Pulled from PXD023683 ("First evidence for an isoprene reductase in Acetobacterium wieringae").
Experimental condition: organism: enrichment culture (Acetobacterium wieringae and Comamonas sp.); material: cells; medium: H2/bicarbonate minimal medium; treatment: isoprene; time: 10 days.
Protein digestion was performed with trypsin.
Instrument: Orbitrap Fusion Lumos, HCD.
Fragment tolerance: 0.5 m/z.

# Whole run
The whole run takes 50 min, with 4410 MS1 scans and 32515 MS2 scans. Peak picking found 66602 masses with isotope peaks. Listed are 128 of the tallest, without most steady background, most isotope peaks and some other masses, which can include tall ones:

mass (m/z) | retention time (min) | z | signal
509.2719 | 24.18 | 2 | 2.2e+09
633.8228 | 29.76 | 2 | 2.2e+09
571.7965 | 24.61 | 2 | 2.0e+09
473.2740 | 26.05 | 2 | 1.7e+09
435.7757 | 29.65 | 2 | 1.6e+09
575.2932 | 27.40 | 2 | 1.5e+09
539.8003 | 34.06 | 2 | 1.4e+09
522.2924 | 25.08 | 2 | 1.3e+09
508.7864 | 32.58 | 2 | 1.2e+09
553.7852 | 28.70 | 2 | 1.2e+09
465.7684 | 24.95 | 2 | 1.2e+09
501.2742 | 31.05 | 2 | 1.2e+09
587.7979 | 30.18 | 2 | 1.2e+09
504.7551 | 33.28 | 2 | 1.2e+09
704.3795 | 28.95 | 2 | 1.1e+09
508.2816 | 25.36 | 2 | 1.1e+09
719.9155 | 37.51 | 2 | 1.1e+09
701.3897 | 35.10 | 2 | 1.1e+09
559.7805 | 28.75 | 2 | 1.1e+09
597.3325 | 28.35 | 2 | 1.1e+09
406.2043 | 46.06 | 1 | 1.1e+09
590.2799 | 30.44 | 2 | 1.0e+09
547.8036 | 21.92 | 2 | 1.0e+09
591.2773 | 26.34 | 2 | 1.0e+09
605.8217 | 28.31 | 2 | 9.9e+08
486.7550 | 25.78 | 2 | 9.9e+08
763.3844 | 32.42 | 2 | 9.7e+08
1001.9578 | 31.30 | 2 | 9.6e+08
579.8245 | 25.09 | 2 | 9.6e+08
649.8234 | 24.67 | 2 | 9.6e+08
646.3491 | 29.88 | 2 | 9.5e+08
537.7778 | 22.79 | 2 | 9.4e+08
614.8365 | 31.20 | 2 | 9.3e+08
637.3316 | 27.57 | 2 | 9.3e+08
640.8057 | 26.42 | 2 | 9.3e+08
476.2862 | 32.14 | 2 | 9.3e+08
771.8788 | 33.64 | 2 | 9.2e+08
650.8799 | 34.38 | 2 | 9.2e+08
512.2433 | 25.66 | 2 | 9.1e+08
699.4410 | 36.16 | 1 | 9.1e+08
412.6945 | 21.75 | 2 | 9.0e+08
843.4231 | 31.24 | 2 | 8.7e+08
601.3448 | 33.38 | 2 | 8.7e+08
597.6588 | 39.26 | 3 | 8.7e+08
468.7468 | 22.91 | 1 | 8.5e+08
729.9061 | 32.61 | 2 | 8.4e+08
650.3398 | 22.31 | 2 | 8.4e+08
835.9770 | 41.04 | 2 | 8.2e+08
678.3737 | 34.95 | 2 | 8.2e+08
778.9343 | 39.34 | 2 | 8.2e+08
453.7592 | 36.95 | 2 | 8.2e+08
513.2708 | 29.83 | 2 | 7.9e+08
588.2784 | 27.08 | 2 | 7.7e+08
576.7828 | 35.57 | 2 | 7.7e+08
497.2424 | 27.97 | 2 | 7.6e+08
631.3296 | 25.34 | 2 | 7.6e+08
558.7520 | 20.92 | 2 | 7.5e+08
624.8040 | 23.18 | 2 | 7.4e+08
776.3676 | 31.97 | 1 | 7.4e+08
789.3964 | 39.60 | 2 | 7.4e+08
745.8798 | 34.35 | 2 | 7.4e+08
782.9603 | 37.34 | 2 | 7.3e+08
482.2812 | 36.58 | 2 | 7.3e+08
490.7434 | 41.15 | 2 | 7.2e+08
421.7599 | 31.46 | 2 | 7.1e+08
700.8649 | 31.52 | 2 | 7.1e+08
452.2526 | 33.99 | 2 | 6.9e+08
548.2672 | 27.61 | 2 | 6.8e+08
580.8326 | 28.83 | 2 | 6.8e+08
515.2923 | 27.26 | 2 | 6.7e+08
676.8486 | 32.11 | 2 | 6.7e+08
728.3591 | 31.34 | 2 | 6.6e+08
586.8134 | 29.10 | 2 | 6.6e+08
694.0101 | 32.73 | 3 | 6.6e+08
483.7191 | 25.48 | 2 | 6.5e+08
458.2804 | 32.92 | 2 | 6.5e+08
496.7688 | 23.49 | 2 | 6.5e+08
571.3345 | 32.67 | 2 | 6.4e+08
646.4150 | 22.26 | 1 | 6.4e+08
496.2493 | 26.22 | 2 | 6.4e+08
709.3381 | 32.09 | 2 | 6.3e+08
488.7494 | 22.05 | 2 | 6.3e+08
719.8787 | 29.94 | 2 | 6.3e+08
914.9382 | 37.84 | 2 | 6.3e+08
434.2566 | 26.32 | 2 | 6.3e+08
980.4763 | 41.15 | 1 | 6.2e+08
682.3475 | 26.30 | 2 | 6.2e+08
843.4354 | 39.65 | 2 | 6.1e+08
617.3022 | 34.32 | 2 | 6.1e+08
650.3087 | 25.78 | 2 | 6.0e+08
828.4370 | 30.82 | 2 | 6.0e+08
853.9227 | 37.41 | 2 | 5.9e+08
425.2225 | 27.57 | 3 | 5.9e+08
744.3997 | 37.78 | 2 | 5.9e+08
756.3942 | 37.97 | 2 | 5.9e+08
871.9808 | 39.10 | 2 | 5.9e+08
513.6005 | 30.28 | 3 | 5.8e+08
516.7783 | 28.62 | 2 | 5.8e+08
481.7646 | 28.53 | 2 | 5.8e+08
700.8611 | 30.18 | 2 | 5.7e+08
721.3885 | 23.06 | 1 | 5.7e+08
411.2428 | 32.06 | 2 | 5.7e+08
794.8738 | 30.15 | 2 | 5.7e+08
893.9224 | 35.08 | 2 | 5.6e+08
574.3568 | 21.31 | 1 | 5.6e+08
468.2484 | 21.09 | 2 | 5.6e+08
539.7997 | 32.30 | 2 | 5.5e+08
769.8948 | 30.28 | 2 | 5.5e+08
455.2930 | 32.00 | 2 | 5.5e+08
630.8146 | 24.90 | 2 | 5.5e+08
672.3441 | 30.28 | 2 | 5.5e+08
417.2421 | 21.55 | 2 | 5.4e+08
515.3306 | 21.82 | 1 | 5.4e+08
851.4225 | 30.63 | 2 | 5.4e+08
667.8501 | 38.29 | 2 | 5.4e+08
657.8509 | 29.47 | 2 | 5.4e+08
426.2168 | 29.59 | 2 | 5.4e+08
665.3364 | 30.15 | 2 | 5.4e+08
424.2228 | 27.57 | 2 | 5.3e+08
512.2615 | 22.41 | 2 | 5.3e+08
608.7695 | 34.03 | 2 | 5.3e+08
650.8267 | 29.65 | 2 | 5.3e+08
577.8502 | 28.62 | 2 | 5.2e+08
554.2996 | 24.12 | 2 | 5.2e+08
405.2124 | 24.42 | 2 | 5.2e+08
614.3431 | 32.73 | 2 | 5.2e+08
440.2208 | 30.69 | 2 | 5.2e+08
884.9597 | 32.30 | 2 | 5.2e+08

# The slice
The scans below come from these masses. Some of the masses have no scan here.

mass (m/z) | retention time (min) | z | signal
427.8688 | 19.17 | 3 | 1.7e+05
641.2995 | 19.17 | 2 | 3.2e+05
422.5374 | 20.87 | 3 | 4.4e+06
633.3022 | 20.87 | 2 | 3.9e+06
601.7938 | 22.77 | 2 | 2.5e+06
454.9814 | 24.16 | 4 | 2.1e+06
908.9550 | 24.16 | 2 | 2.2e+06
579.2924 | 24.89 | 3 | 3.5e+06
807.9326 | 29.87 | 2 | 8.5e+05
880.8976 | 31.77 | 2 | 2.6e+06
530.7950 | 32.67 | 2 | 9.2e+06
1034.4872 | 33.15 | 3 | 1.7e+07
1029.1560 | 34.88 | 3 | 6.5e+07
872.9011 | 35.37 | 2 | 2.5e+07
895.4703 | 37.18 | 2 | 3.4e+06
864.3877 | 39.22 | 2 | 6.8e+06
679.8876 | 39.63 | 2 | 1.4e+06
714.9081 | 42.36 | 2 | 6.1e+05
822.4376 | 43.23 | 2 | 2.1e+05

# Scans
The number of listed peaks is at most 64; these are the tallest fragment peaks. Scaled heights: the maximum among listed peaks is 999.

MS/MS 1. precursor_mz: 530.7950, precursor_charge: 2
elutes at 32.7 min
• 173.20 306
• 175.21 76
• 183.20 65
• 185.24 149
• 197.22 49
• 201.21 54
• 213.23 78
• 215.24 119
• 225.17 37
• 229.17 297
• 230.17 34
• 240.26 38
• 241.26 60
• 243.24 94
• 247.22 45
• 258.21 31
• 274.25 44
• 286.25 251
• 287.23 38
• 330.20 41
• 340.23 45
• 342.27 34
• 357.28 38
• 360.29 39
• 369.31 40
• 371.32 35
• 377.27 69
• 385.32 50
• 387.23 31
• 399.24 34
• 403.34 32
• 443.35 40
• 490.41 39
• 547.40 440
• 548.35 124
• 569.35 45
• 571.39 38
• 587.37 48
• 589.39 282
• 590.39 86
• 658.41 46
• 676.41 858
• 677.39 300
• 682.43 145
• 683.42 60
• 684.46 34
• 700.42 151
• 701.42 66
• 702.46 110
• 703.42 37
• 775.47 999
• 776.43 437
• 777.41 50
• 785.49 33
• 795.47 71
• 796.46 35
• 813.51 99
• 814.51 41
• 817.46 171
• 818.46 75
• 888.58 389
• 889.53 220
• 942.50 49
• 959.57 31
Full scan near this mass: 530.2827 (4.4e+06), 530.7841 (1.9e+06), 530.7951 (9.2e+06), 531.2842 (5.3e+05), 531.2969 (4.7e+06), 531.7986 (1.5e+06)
Peptide: TAIVEGLAMR - 0.99
Ion assignments:
* 775.47 = y7
* 676.41 = y6
* 547.40 = y5
* 776.43 = y7 isotope
* 888.58 = y8
* 173.20 = b2
* 677.39 = y6 isotope
* 286.25 = b3
* 889.53 = y8 isotope
* 548.35 = y5 isotope
* 175.21 = y1
* 377.27 = y3
* 385.32 = b4
* 658.41 = y6-H2O
* 274.25 = y5^2+
* 490.41 = y4
* 360.29 = y3-NH3
* 357.28 = a4
* 571.39 = b6
* 959.57 = y9
* 258.21 = a3

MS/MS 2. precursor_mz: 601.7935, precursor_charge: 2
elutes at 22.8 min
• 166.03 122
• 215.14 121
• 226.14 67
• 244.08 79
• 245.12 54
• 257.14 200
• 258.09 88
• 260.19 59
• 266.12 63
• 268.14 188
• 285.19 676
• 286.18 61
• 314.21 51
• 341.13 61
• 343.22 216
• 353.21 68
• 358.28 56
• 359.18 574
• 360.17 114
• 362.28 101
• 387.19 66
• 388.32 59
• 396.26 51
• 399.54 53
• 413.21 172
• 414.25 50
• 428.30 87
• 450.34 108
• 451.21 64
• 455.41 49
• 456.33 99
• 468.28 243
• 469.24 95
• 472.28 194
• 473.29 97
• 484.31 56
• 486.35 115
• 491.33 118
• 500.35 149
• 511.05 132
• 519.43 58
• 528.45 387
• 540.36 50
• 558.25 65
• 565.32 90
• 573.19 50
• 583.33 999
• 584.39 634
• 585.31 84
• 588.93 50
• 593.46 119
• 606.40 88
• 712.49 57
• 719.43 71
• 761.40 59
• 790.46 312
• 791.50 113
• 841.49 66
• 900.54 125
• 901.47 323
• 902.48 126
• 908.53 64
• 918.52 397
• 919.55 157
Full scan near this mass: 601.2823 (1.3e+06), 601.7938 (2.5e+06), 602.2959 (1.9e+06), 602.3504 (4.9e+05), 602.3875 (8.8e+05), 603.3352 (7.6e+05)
Peptide: FHQALDESQK - 0.99
Ion assignments:
* 285.19 = b2
* 918.52 = y8
* 528.45 = y9^2+
* 901.47 = y8-NH3
* 790.46 = y7
* 257.14 = a2 or y2-H2O
* 413.21 = b3
* 919.55 = y8 isotope
* 902.48 = y8-NH3 isotope
* 900.54 = y8-H2O
* 491.33 = y4
* 791.50 = y7 isotope
* 362.28 = y3
* 456.33 = a4
* 606.40 = y5
* 719.43 = y6
* 841.49 = b7
* 712.49 = b6
* 484.31 = b4
* 396.26 = b3-NH3
* 414.25 = b3 isotope

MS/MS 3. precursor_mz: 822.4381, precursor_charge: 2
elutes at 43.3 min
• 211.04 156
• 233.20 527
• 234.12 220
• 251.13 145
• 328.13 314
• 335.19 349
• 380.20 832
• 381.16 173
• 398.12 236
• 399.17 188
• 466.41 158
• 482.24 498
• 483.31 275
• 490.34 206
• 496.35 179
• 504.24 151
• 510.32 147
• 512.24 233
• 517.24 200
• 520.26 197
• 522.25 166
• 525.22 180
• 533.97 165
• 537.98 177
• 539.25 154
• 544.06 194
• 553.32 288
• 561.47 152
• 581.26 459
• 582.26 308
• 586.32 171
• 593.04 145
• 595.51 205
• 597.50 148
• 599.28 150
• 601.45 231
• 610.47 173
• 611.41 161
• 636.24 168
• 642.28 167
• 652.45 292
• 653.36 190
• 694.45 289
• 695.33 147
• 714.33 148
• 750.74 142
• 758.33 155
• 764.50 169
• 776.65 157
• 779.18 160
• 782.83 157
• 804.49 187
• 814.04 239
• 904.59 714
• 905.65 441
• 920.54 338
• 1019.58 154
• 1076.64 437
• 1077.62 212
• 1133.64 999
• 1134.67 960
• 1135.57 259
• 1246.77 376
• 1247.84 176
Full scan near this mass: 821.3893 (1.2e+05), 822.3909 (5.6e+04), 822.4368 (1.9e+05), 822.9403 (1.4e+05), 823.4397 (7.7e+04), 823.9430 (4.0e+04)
Peptide: YSFIGGDPLLVFTSK - 0.99
Ion assignments:
* 1133.64 = y11
* 380.20 = b3-H2O
* 904.59 = y8
* 233.20 = b2-H2O
* 482.24 = y4
* 581.26 = y5
* 905.65 = y8 isotope
* 1076.64 = y10
* 1246.77 = y12
* 335.19 = y3
* 694.45 = y6
* 398.12 = b3
* 234.12 = y2
* 1077.62 = y10 isotope
* 1247.84 = y12 isotope
* 381.16 = b3-H2O isotope
* 1019.58 = y9
* 510.32 = y9^2+
* 695.33 = y6 isotope
* 251.13 = b2

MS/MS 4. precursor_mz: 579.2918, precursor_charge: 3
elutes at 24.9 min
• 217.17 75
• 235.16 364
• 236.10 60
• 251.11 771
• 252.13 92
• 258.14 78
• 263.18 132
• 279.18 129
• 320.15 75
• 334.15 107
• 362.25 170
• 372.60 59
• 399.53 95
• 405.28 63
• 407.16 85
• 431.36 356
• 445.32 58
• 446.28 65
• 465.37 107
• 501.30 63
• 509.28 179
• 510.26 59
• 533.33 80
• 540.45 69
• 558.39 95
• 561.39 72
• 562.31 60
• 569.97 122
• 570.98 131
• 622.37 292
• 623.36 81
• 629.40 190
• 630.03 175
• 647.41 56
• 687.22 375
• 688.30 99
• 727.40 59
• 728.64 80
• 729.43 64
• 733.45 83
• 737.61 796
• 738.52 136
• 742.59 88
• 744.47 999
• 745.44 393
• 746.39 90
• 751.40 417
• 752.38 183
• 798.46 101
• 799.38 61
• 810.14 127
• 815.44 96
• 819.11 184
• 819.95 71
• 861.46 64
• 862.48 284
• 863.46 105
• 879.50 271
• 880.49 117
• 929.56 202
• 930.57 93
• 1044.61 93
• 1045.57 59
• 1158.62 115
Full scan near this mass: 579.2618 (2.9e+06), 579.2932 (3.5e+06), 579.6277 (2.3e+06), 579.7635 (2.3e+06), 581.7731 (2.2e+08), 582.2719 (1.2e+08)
Peptide: VYTDVNDGKPNSGTLR - 0.99
Ion assignments:
* 744.47 = y7
* 737.61 = y14^2+
* 745.44 = y7 isotope
* 687.22 = y13^2+
* 235.16 = a2
* 929.56 = y9
* 629.40 = y12^2+ or y6-H2O
* 819.11 = y15^2+
* 263.18 = b2
* 570.98 = y11-H2O^2+
* 810.14 = y15-H2O^2+
* 1158.62 = y11
* 465.37 = y9^2+
* 1044.61 = y10
* 930.57 = y9 isotope
* 728.64 = y14-H2O^2+
* 533.33 = y5
* 446.28 = y4
* 727.40 = y7-NH3
* 1045.57 = y10 isotope
* 647.41 = y6

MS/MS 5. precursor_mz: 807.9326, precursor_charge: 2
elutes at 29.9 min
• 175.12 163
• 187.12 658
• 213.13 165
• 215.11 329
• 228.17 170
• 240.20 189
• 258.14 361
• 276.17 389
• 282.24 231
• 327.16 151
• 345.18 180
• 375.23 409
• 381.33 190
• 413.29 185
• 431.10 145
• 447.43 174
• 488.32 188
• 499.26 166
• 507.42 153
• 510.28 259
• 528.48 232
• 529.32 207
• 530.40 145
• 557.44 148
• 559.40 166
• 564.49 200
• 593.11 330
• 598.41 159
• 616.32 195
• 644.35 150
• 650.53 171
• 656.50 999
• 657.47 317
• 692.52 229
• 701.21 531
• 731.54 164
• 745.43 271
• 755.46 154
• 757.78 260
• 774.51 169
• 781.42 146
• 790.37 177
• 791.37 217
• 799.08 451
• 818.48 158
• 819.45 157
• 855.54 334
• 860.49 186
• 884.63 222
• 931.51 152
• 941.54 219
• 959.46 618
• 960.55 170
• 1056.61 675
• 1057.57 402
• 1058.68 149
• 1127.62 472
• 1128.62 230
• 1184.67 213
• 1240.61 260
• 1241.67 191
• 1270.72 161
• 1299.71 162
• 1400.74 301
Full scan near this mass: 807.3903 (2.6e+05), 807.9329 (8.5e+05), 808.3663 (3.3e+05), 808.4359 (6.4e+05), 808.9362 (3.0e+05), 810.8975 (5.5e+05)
Peptide: TLTDKGDEVPALVEK - 0.99
Ion assignments:
* 656.50 = y6
* 1056.61 = y10
* 187.12 = a2
* 959.46 = b9
* 701.21 = y13^2+
* 1127.62 = b11
* 799.08 = precursor-H2O^2+
* 375.23 = y3
* 1057.57 = y10 isotope
* 276.17 = y2
* 258.14 = y2-H2O
* 593.11 = y11^2+
* 215.11 = b2
* 657.47 = y6 isotope
* 1400.74 = y13
* 1240.61 = b12
* 1128.62 = b11 isotope
* 884.63 = y8
* 941.54 = b9-H2O
* 1184.67 = y11
* 564.49 = b11^2+
* 616.32 = b6
* 1241.67 = b12 isotope
* 488.32 = y4
* 860.49 = b8
* 413.29 = b4-H2O
* 650.53 = y12^2+
* 960.55 = b9 isotope
* 559.40 = y5 or b5
* 1299.71 = y12
* 598.41 = b6-H2O
* 755.46 = y7
* 931.51 = a9
* 431.10 = b4

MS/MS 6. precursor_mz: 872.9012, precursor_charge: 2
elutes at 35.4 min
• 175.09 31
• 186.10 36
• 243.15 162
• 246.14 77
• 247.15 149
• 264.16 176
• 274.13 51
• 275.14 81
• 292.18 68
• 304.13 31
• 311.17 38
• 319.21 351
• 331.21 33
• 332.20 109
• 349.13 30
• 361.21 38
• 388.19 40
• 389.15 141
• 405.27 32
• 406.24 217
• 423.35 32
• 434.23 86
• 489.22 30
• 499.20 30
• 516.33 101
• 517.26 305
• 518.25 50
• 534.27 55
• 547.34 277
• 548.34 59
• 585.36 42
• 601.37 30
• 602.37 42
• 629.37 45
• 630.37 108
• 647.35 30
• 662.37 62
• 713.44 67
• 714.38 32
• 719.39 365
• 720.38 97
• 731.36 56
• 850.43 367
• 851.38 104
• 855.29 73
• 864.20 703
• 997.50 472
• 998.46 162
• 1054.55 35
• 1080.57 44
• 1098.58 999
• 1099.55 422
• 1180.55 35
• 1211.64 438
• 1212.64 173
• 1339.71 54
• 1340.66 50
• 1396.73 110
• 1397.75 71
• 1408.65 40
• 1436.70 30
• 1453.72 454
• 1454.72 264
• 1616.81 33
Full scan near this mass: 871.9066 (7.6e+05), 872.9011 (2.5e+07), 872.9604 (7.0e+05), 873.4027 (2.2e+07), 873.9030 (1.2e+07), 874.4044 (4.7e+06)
Peptide: QYGGQITFMGDIDSGR - 0.99
Ion assignments:
* 1098.58 = y10
* 864.20 = precursor-H2O^2+
* 997.50 = y9
* 1453.72 = y14
* 1211.64 = y11
* 1099.55 = y10 isotope
* 850.43 = y8
* 719.39 = y7
* 319.21 = y3
* 517.26 = b5-NH3
* 547.34 = y5
* 1454.72 = y14 isotope
* 406.24 = b4
* 264.16 = a2
* 1212.64 = y11 isotope
* 998.46 = y9 isotope
* 389.15 = b4-NH3
* 1396.73 = y13
* 332.20 = b3-NH3
* 630.37 = b6-NH3
* 851.38 = y8 isotope
* 516.33 = b5-H2O
* 434.23 = y4
* 275.14 = b2-NH3
* 1397.75 = y13 isotope
* 292.18 = b2
* 662.37 = y6
* 548.34 = y5 isotope
* 731.36 = b7-NH3
* 534.27 = b5
* 1339.71 = y12
* 274.13 = b2-H2O
* 1340.66 = y12 isotope
* 518.25 = b5-NH3 isotope
* 629.37 = b6-H2O
* 1080.57 = y10-H2O
* 388.19 = b4-H2O
* 1408.65 = b13-H2O
* 1180.55 = b11-H2O
* 331.21 = b3-H2O
* 1616.81 = y15
* 175.09 = y1
* 499.20 = y9^2+
* 349.13 = b3
* 647.35 = b6
* 1436.70 = y14-NH3

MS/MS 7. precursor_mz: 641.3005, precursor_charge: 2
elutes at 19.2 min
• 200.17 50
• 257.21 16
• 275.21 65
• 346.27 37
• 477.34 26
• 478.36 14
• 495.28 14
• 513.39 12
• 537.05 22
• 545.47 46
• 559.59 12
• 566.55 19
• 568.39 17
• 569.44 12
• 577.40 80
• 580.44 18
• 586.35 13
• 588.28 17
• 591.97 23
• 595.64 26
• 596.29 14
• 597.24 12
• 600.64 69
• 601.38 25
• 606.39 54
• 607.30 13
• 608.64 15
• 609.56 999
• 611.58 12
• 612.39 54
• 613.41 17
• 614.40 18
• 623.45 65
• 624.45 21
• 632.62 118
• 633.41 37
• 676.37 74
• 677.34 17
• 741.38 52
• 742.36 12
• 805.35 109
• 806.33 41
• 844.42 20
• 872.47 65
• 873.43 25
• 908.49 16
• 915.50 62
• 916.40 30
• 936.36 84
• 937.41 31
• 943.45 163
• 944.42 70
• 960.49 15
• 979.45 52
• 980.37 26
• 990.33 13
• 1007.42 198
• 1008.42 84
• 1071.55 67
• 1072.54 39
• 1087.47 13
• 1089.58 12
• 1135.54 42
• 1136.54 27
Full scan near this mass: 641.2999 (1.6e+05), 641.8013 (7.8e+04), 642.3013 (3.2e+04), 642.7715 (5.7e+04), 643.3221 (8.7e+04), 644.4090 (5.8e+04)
Peptide: RM[+15.9949]EAGDEMAKK - 0.99
Ion assignments:
* 1007.42 = b9
* 632.62 = precursor-H2O^2+
* 805.35 = b7
* 1008.42 = b9 isotope
* 936.36 = b8
* 676.37 = b6
* 275.21 = y2
* 606.39 = y5
* 979.45 = a9
* 1135.54 = b10
* 806.33 = b7 isotope
* 346.27 = y3
* 937.41 = b8 isotope
* 1136.54 = b10 isotope
* 477.34 = y4
* 677.34 = b6 isotope
* 607.30 = y5 isotope

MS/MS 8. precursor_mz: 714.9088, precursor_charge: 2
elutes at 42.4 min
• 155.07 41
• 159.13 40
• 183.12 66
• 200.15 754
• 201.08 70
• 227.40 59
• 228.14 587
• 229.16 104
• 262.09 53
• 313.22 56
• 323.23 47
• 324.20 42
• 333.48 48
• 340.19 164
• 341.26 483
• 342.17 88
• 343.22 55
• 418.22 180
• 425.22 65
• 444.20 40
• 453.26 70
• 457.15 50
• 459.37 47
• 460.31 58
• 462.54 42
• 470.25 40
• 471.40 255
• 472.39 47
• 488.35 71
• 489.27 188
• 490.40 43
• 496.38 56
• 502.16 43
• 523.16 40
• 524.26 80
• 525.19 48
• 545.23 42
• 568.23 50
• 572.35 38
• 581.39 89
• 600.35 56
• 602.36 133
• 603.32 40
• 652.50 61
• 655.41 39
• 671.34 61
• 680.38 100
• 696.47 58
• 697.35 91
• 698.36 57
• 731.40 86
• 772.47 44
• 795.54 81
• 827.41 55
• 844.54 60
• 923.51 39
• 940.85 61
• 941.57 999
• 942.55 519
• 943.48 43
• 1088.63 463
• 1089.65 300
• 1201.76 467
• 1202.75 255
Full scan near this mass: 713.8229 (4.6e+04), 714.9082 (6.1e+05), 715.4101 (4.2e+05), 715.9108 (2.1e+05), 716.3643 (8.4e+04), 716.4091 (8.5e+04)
Peptide: NILFPLEIAGVDK - 0.99
Ion assignments:
* 941.57 = y9
* 200.15 = a2
* 228.14 = b2
* 942.55 = y9 isotope
* 341.26 = b3
* 1201.76 = y11
* 1088.63 = y10
* 1089.65 = y10 isotope
* 471.40 = y9^2+ or b4-NH3
* 1202.75 = y11 isotope
* 489.27 = y5
* 418.22 = y4
* 602.36 = y6
* 680.38 = b6-H2O
* 731.40 = y7
* 488.35 = b4
* 844.54 = y8
* 460.31 = a4
* 313.22 = a3
* 262.09 = y2
* 323.23 = b3-H2O
* 490.40 = y5 isotope
* 470.25 = b4-H2O
* 603.32 = y6 isotope

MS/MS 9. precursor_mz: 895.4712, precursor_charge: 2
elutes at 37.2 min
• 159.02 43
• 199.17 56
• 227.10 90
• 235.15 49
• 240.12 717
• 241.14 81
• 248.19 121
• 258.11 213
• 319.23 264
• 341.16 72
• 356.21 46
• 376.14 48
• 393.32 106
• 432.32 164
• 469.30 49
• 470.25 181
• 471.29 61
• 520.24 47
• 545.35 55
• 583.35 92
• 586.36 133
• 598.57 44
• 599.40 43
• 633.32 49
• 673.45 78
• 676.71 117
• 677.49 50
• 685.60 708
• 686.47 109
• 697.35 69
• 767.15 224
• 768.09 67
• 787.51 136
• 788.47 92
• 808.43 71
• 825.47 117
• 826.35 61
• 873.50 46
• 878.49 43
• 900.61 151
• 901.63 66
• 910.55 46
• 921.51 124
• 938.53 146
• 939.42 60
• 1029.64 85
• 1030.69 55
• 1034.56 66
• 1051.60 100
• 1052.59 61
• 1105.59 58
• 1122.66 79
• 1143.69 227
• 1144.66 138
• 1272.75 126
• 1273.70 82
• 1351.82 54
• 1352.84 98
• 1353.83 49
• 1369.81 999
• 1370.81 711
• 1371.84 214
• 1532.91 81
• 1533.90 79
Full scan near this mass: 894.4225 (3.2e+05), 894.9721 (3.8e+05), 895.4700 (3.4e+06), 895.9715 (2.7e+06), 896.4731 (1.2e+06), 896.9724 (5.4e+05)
Peptide: ASVYPENELNQLIATK - 0.99
Ion assignments:
* 1369.81 = y12
* 240.12 = b3-H2O
* 1370.81 = y12 isotope
* 685.60 = y12^2+
* 319.23 = y3
* 1143.69 = y10
* 767.15 = y13^2+
* 258.11 = b3
* 432.32 = y4
* 900.61 = y8
* 1144.66 = y10 isotope
* 787.51 = y7
* 1272.75 = y11
* 248.19 = y2
* 393.32 = a4
* 1352.84 = y12-NH3
* 1029.64 = y9
* 1273.70 = y11 isotope
* 1532.91 = y13
* 1533.90 = y13 isotope
* 673.45 = y6
* 901.63 = y8 isotope
* 1030.69 = y9 isotope
* 545.35 = y5
* 1351.82 = y12-H2O
* 1353.83 = y12-NH3 isotope
* 873.50 = b8-NH3
* 159.02 = b2

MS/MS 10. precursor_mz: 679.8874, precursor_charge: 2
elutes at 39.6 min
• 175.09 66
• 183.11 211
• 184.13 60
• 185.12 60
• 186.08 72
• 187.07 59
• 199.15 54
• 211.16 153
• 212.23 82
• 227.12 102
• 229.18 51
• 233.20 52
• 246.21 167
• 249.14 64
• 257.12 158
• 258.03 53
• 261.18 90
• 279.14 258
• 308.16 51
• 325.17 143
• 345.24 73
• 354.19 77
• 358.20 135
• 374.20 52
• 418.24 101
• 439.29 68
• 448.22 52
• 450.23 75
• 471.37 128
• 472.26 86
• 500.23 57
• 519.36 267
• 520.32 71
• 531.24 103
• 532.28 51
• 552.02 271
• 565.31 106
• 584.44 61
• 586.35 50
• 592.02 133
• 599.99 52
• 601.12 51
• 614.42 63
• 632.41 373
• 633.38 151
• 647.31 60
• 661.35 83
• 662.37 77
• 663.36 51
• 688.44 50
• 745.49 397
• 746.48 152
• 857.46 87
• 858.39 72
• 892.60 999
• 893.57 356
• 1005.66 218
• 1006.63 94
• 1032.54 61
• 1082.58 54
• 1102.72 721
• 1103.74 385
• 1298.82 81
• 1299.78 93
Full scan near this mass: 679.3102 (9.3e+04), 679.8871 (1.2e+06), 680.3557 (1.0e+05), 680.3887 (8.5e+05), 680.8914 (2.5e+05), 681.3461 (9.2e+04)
Peptide: AANPIFIITGDVK - 0.99
Ion assignments:
* 892.60 = y8
* 1102.72 = y10
* 745.49 = y7
* 1103.74 = y10 isotope
* 632.41 = y6
* 893.57 = y8 isotope
* 552.02 = y10^2+
* 519.36 = y5
* 1005.66 = y9
* 246.21 = y2
* 257.12 = b3
* 746.48 = y7 isotope
* 633.38 = y6 isotope
* 418.24 = y4
* 1006.63 = y9 isotope
* 354.19 = b4
* 450.23 = b5-NH3
* 520.32 = y5 isotope
* 439.29 = a5
* 586.35 = a6

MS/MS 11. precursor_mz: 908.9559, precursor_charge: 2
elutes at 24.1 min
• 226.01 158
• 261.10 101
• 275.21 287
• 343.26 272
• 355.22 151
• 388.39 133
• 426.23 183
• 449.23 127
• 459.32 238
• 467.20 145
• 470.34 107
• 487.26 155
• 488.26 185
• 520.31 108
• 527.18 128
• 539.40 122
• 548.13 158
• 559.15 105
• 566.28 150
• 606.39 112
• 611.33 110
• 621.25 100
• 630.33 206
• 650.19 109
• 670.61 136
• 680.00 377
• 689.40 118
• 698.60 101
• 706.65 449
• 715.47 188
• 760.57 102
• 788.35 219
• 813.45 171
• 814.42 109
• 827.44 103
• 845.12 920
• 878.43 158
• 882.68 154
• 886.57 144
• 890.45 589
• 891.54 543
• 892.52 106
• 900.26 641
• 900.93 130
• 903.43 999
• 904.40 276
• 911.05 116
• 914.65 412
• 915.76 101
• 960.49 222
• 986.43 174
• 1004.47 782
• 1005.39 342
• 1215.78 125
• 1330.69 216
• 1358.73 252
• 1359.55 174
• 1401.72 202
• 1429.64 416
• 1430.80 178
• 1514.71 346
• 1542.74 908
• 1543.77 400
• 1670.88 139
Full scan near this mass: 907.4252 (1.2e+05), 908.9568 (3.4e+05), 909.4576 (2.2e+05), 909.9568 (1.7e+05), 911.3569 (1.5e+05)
Peptide: SRDNESVDTPQEALKK - 0.99
Ion assignments:
* 903.43 = b8
* 1542.74 = b14
* 1004.47 = b9
* 900.26 = precursor-H2O^2+
* 1429.64 = b13
* 914.65 = y8
* 1543.77 = b14 isotope
* 680.00 = b12^2+
* 1005.39 = b9 isotope
* 275.21 = y2
* 904.40 = b8 isotope
* 1358.73 = b12
* 459.32 = y4
* 788.35 = b7
* 715.47 = b13^2+
* 1430.80 = b13 isotope
* 1359.55 = b12 isotope
* 986.43 = b9-H2O
* 813.45 = y7
* 1670.88 = b15
* 388.39 = y3
* 1215.78 = y11
* 689.40 = b6
* 814.42 = y7 isotope
* 915.76 = y8 isotope

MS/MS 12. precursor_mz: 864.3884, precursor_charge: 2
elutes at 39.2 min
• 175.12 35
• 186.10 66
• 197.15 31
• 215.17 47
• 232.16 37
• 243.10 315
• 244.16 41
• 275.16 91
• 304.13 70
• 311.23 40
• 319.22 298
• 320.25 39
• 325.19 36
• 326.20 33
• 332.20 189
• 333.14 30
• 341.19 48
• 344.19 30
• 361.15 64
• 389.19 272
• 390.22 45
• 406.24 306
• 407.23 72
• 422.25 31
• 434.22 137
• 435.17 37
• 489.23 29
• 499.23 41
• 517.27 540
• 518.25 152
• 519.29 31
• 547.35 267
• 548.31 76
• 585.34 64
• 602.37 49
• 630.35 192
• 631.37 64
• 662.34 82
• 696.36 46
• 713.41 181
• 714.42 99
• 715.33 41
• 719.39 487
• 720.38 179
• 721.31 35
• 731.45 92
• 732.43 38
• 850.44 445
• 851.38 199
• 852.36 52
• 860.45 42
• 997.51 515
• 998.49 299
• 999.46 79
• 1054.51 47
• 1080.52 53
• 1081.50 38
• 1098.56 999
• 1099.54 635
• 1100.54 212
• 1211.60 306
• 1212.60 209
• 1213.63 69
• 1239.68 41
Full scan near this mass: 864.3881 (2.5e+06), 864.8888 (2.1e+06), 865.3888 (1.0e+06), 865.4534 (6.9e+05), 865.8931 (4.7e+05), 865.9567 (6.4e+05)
Against scan 6, the neutral mass is about 17.03 Da lighter. Recurring here: that scan's y4, y5, y6, y7, y8, y9, y10 and y11. Shifted by that mass: that scan's b2 to 275.16, b3 to 332.20, b4 to 389.19, b5 to 517.27, b6 to 630.35.
Peptide: [-17.0265]-QYGGQITFMGDIDSGR - 0.99
Ion assignments:
* 1098.56 = y10
* 1099.54 = y10 isotope
* 517.27 = b5
* 997.51 = y9
* 719.39 = y7
* 850.44 = y8
* 1211.60 = y11
* 998.49 = y9 isotope
* 319.22 = y3
* 389.19 = b4
* 547.35 = y5
* 1212.60 = y11 isotope
* 851.38 = y8 isotope
* 630.35 = b6
* 332.20 = b3
* 713.41 = b7-H2O
* 720.38 = y7 isotope
* 518.25 = b5 isotope
* 434.22 = y4
* 731.45 = b7
* 275.16 = b2
* 662.34 = y6
* 548.31 = y5 isotope
* 304.13 = a3
* 631.37 = b6 isotope
* 361.15 = a4
* 1080.52 = y10-H2O
* 602.37 = a6
* 215.17 = y2-NH3
* 390.22 = b4 isotope
* 860.45 = b8-H2O
* 499.23 = b5-H2O
* 732.43 = b7 isotope
* 435.17 = y4 isotope
* 232.16 = y2
* 175.12 = y1
* 489.23 = a5

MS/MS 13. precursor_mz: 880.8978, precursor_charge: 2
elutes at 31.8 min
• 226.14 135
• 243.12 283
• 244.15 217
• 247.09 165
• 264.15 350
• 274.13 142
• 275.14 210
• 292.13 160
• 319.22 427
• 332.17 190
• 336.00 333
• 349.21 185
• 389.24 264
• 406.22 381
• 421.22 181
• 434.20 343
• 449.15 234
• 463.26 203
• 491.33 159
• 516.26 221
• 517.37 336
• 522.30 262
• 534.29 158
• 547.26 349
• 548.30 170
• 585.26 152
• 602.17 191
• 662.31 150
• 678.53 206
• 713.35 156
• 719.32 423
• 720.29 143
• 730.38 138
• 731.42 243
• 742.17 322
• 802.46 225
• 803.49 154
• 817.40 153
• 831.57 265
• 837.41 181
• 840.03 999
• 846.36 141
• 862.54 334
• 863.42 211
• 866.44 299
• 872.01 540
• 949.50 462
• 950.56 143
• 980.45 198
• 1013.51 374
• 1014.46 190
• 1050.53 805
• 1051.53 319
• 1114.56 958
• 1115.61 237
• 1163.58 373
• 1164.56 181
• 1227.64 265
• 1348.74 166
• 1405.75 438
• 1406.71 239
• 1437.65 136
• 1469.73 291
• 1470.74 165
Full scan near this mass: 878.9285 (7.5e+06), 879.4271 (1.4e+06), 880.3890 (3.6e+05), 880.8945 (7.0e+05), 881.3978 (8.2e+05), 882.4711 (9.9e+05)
Compared with scan 6, this peptide measures about 15.99 Da heavier. Recurring here: that scan's b3, b4, b5, y3, y4, y5, y6 and y7. Moved by the same mass: scan 6's y8 to 866.44, y9 to 1013.51, y10 to 1114.56, y11 to 1227.64, y14 to 1469.73.
Peptide: QYGGQITFM[+15.9949]GDIDSGR - 0.99
Ion assignments:
* 1114.56 = y10
* 872.01 = precursor-H2O^2+
* 319.22 = y3
* 719.32 = y7
* 406.22 = b4
* 1013.51 = y9
* 264.15 = a2
* 547.26 = y5
* 434.20 = y4
* 866.44 = y8
* 1469.73 = y14
* 1227.64 = y11
* 389.24 = b4-NH3
* 731.42 = b7-NH3
* 1115.61 = y10 isotope
* 516.26 = b5-H2O
* 275.14 = b2-NH3
* 678.53 = y12^2+
* 332.17 = b3-NH3
* 1014.46 = y9 isotope
* 349.21 = b3
* 548.30 = y5 isotope
* 1470.74 = y14 isotope
* 292.13 = b2
* 534.29 = b5
* 662.31 = y6
* 720.29 = y7 isotope
* 274.13 = b2-H2O
* 730.38 = b7-H2O

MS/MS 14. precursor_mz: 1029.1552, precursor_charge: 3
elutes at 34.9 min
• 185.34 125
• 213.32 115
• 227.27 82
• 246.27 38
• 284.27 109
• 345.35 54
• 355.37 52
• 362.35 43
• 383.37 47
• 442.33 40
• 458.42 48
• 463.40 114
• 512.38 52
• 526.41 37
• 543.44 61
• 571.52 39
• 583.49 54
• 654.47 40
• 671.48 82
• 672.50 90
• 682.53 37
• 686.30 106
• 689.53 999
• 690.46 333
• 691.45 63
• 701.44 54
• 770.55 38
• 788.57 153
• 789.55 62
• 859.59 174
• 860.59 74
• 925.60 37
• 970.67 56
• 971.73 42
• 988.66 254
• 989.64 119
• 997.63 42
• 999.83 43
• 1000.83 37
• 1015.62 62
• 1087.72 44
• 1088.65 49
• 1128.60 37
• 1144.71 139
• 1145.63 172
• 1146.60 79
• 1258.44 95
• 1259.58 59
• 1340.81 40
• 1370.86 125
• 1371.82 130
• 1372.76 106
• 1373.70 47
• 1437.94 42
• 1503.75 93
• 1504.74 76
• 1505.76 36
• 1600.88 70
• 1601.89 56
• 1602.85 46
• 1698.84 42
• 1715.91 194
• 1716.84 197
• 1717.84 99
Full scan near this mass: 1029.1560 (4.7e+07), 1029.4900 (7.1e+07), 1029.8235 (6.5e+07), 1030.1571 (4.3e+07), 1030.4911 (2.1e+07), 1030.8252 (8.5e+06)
Peptide: LVMNLGYSHPVEMEDPEGVEAVPETNTK - 0.99
Ion assignments:
* 689.53 = y6
* 690.46 = y6 isotope
* 988.66 = y9
* 1716.84 = b15 isotope
* 1715.91 = b15
* 859.59 = y8
* 788.57 = y7
* 1144.71 = y11
* 1371.82 = y25^2+
* 185.34 = a2
* 1370.86 = y13
* 989.64 = y9 isotope
* 213.32 = b2
* 463.40 = y4
* 686.30 = y13^2+
* 1258.44 = y23^2+
* 672.50 = y6-NH3
* 1600.88 = b14
* 1015.62 = b9
* 789.55 = y7 isotope
* 543.44 = a5
* 1601.89 = b14 isotope
* 970.67 = y9-H2O
* 458.42 = b4
* 1087.72 = y10
* 362.35 = y3
* 1698.84 = b15-NH3
* 997.63 = b9-H2O
* 1340.81 = b12
* 571.52 = b5
* 770.55 = y7-H2O

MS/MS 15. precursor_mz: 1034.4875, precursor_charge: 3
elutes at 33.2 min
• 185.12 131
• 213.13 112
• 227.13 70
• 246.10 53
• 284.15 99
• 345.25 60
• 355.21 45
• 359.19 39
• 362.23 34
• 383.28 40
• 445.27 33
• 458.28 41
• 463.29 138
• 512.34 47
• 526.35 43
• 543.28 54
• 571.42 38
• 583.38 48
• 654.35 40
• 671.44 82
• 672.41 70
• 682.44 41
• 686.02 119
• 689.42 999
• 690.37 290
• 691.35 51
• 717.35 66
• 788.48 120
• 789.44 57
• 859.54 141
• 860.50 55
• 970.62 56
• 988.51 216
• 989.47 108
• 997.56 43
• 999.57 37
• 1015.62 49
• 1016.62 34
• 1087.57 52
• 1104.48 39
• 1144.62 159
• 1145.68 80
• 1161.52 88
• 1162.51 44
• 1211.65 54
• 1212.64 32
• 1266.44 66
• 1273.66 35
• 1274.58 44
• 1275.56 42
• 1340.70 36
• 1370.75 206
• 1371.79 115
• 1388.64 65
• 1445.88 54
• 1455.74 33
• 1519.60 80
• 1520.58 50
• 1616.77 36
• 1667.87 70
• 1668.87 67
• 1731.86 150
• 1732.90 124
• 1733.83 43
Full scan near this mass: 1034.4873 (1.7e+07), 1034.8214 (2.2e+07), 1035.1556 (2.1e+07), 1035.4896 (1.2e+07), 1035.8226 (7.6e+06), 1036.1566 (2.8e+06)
Compared with scan 14, the neutral mass is about 16.00 Da heavier. Recurring here: scan 14's y6, y7, y8, y9, y10, y11, y13 and y13^2+. Shifted by that mass: that scan's b14 to 1616.77, b15 to 1731.86.
Peptide: LVMNLGYSHPVEM[+15.9949]EDPEGVEAVPETNTK - 0.99
Ion assignments:
* 689.42 = y6
* 690.37 = y6 isotope
* 988.51 = y9
* 1370.75 = y13
* 1144.62 = y11
* 1731.86 = b15
* 859.54 = y8
* 463.29 = y4
* 185.12 = a2
* 1732.90 = b15 isotope
* 788.48 = y7
* 686.02 = y13^2+
* 1371.79 = y13 isotope
* 213.13 = b2
* 989.47 = y9 isotope
* 1145.68 = y11 isotope
* 789.44 = y7 isotope
* 1211.65 = b11
* 1087.57 = y10
* 1015.62 = b9
* 997.56 = b9-H2O
* 458.28 = b4
* 571.42 = b5
* 1340.70 = b12
* 1616.77 = b14
* 1273.66 = y12
* 362.23 = y3
* 1016.62 = b9 isotope
* 445.27 = y4-H2O
* 1212.64 = b11 isotope

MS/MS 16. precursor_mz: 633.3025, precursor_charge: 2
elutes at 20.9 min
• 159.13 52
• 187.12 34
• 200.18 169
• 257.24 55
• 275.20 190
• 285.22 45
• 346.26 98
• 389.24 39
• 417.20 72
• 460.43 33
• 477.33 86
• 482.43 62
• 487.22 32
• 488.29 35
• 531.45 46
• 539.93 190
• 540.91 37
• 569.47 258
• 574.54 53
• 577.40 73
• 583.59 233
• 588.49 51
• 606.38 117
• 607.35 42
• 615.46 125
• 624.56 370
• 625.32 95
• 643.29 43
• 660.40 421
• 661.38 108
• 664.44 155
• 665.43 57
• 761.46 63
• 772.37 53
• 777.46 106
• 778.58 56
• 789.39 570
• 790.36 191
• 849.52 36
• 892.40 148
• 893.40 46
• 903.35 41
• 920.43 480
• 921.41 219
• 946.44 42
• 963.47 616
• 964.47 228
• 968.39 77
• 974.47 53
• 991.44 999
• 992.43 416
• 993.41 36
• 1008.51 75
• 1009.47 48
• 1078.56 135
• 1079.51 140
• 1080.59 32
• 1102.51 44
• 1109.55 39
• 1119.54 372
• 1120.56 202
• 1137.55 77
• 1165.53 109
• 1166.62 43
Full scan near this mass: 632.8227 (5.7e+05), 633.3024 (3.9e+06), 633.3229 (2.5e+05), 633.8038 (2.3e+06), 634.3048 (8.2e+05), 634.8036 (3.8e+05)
Against scan 7, the neutral mass is about 16.00 Da lighter. Recurring here: that scan's y2, y3, y4 and y5. Shifted by that mass: that scan's b6 to 660.40, b7 to 789.39, b8 to 920.43, b9 to 991.44, b10 to 1119.54.
Peptide: RMEAGDEMAKK - 0.99
Ion assignments:
* 991.44 = b9
* 963.47 = a9
* 789.39 = b7
* 920.43 = b8
* 660.40 = b6
* 992.43 = b9 isotope
* 1119.54 = b10
* 624.56 = precursor-H2O^2+
* 921.41 = b8 isotope
* 1120.56 = b10 isotope
* 790.36 = b7 isotope
* 275.20 = y2
* 892.40 = a8
* 606.38 = y5
* 661.38 = b6 isotope
* 346.26 = y3
* 477.33 = y4
* 417.20 = b3
* 257.24 = y2-H2O
* 974.47 = b9-NH3
* 772.37 = b7-NH3
* 588.49 = y5-H2O
* 1102.51 = b10-NH3
* 643.29 = b6-NH3
* 607.35 = y5 isotope
* 903.35 = b8-NH3
* 1109.55 = y10
* 389.24 = a3
* 849.52 = y8
* 488.29 = b4

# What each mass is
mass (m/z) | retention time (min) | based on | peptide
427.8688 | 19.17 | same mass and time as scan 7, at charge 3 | RM[+15.9949]EAGDEMAKK
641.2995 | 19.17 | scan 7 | RM[+15.9949]EAGDEMAKK
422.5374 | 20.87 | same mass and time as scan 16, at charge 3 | RMEAGDEMAKK
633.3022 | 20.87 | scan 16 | RMEAGDEMAKK
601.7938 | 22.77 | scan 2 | FHQALDESQK
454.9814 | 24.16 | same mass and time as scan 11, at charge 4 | SRDNESVDTPQEALKK
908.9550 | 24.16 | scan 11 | SRDNESVDTPQEALKK
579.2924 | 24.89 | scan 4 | VYTDVNDGKPNSGTLR
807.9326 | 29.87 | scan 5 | TLTDKGDEVPALVEK
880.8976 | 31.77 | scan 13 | QYGGQITFM[+15.9949]GDIDSGR
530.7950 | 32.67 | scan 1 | TAIVEGLAMR
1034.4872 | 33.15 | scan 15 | LVMNLGYSHPVEM[+15.9949]EDPEGVEAVPETNTK
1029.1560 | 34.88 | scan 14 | LVMNLGYSHPVEMEDPEGVEAVPETNTK
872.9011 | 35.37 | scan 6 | QYGGQITFMGDIDSGR
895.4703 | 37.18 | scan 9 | ASVYPENELNQLIATK
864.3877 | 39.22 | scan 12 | [-17.0265]-QYGGQITFMGDIDSGR
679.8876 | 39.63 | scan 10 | AANPIFIITGDVK
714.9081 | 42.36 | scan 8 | NILFPLEIAGVDK
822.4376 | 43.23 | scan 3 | YSFIGGDPLLVFTSK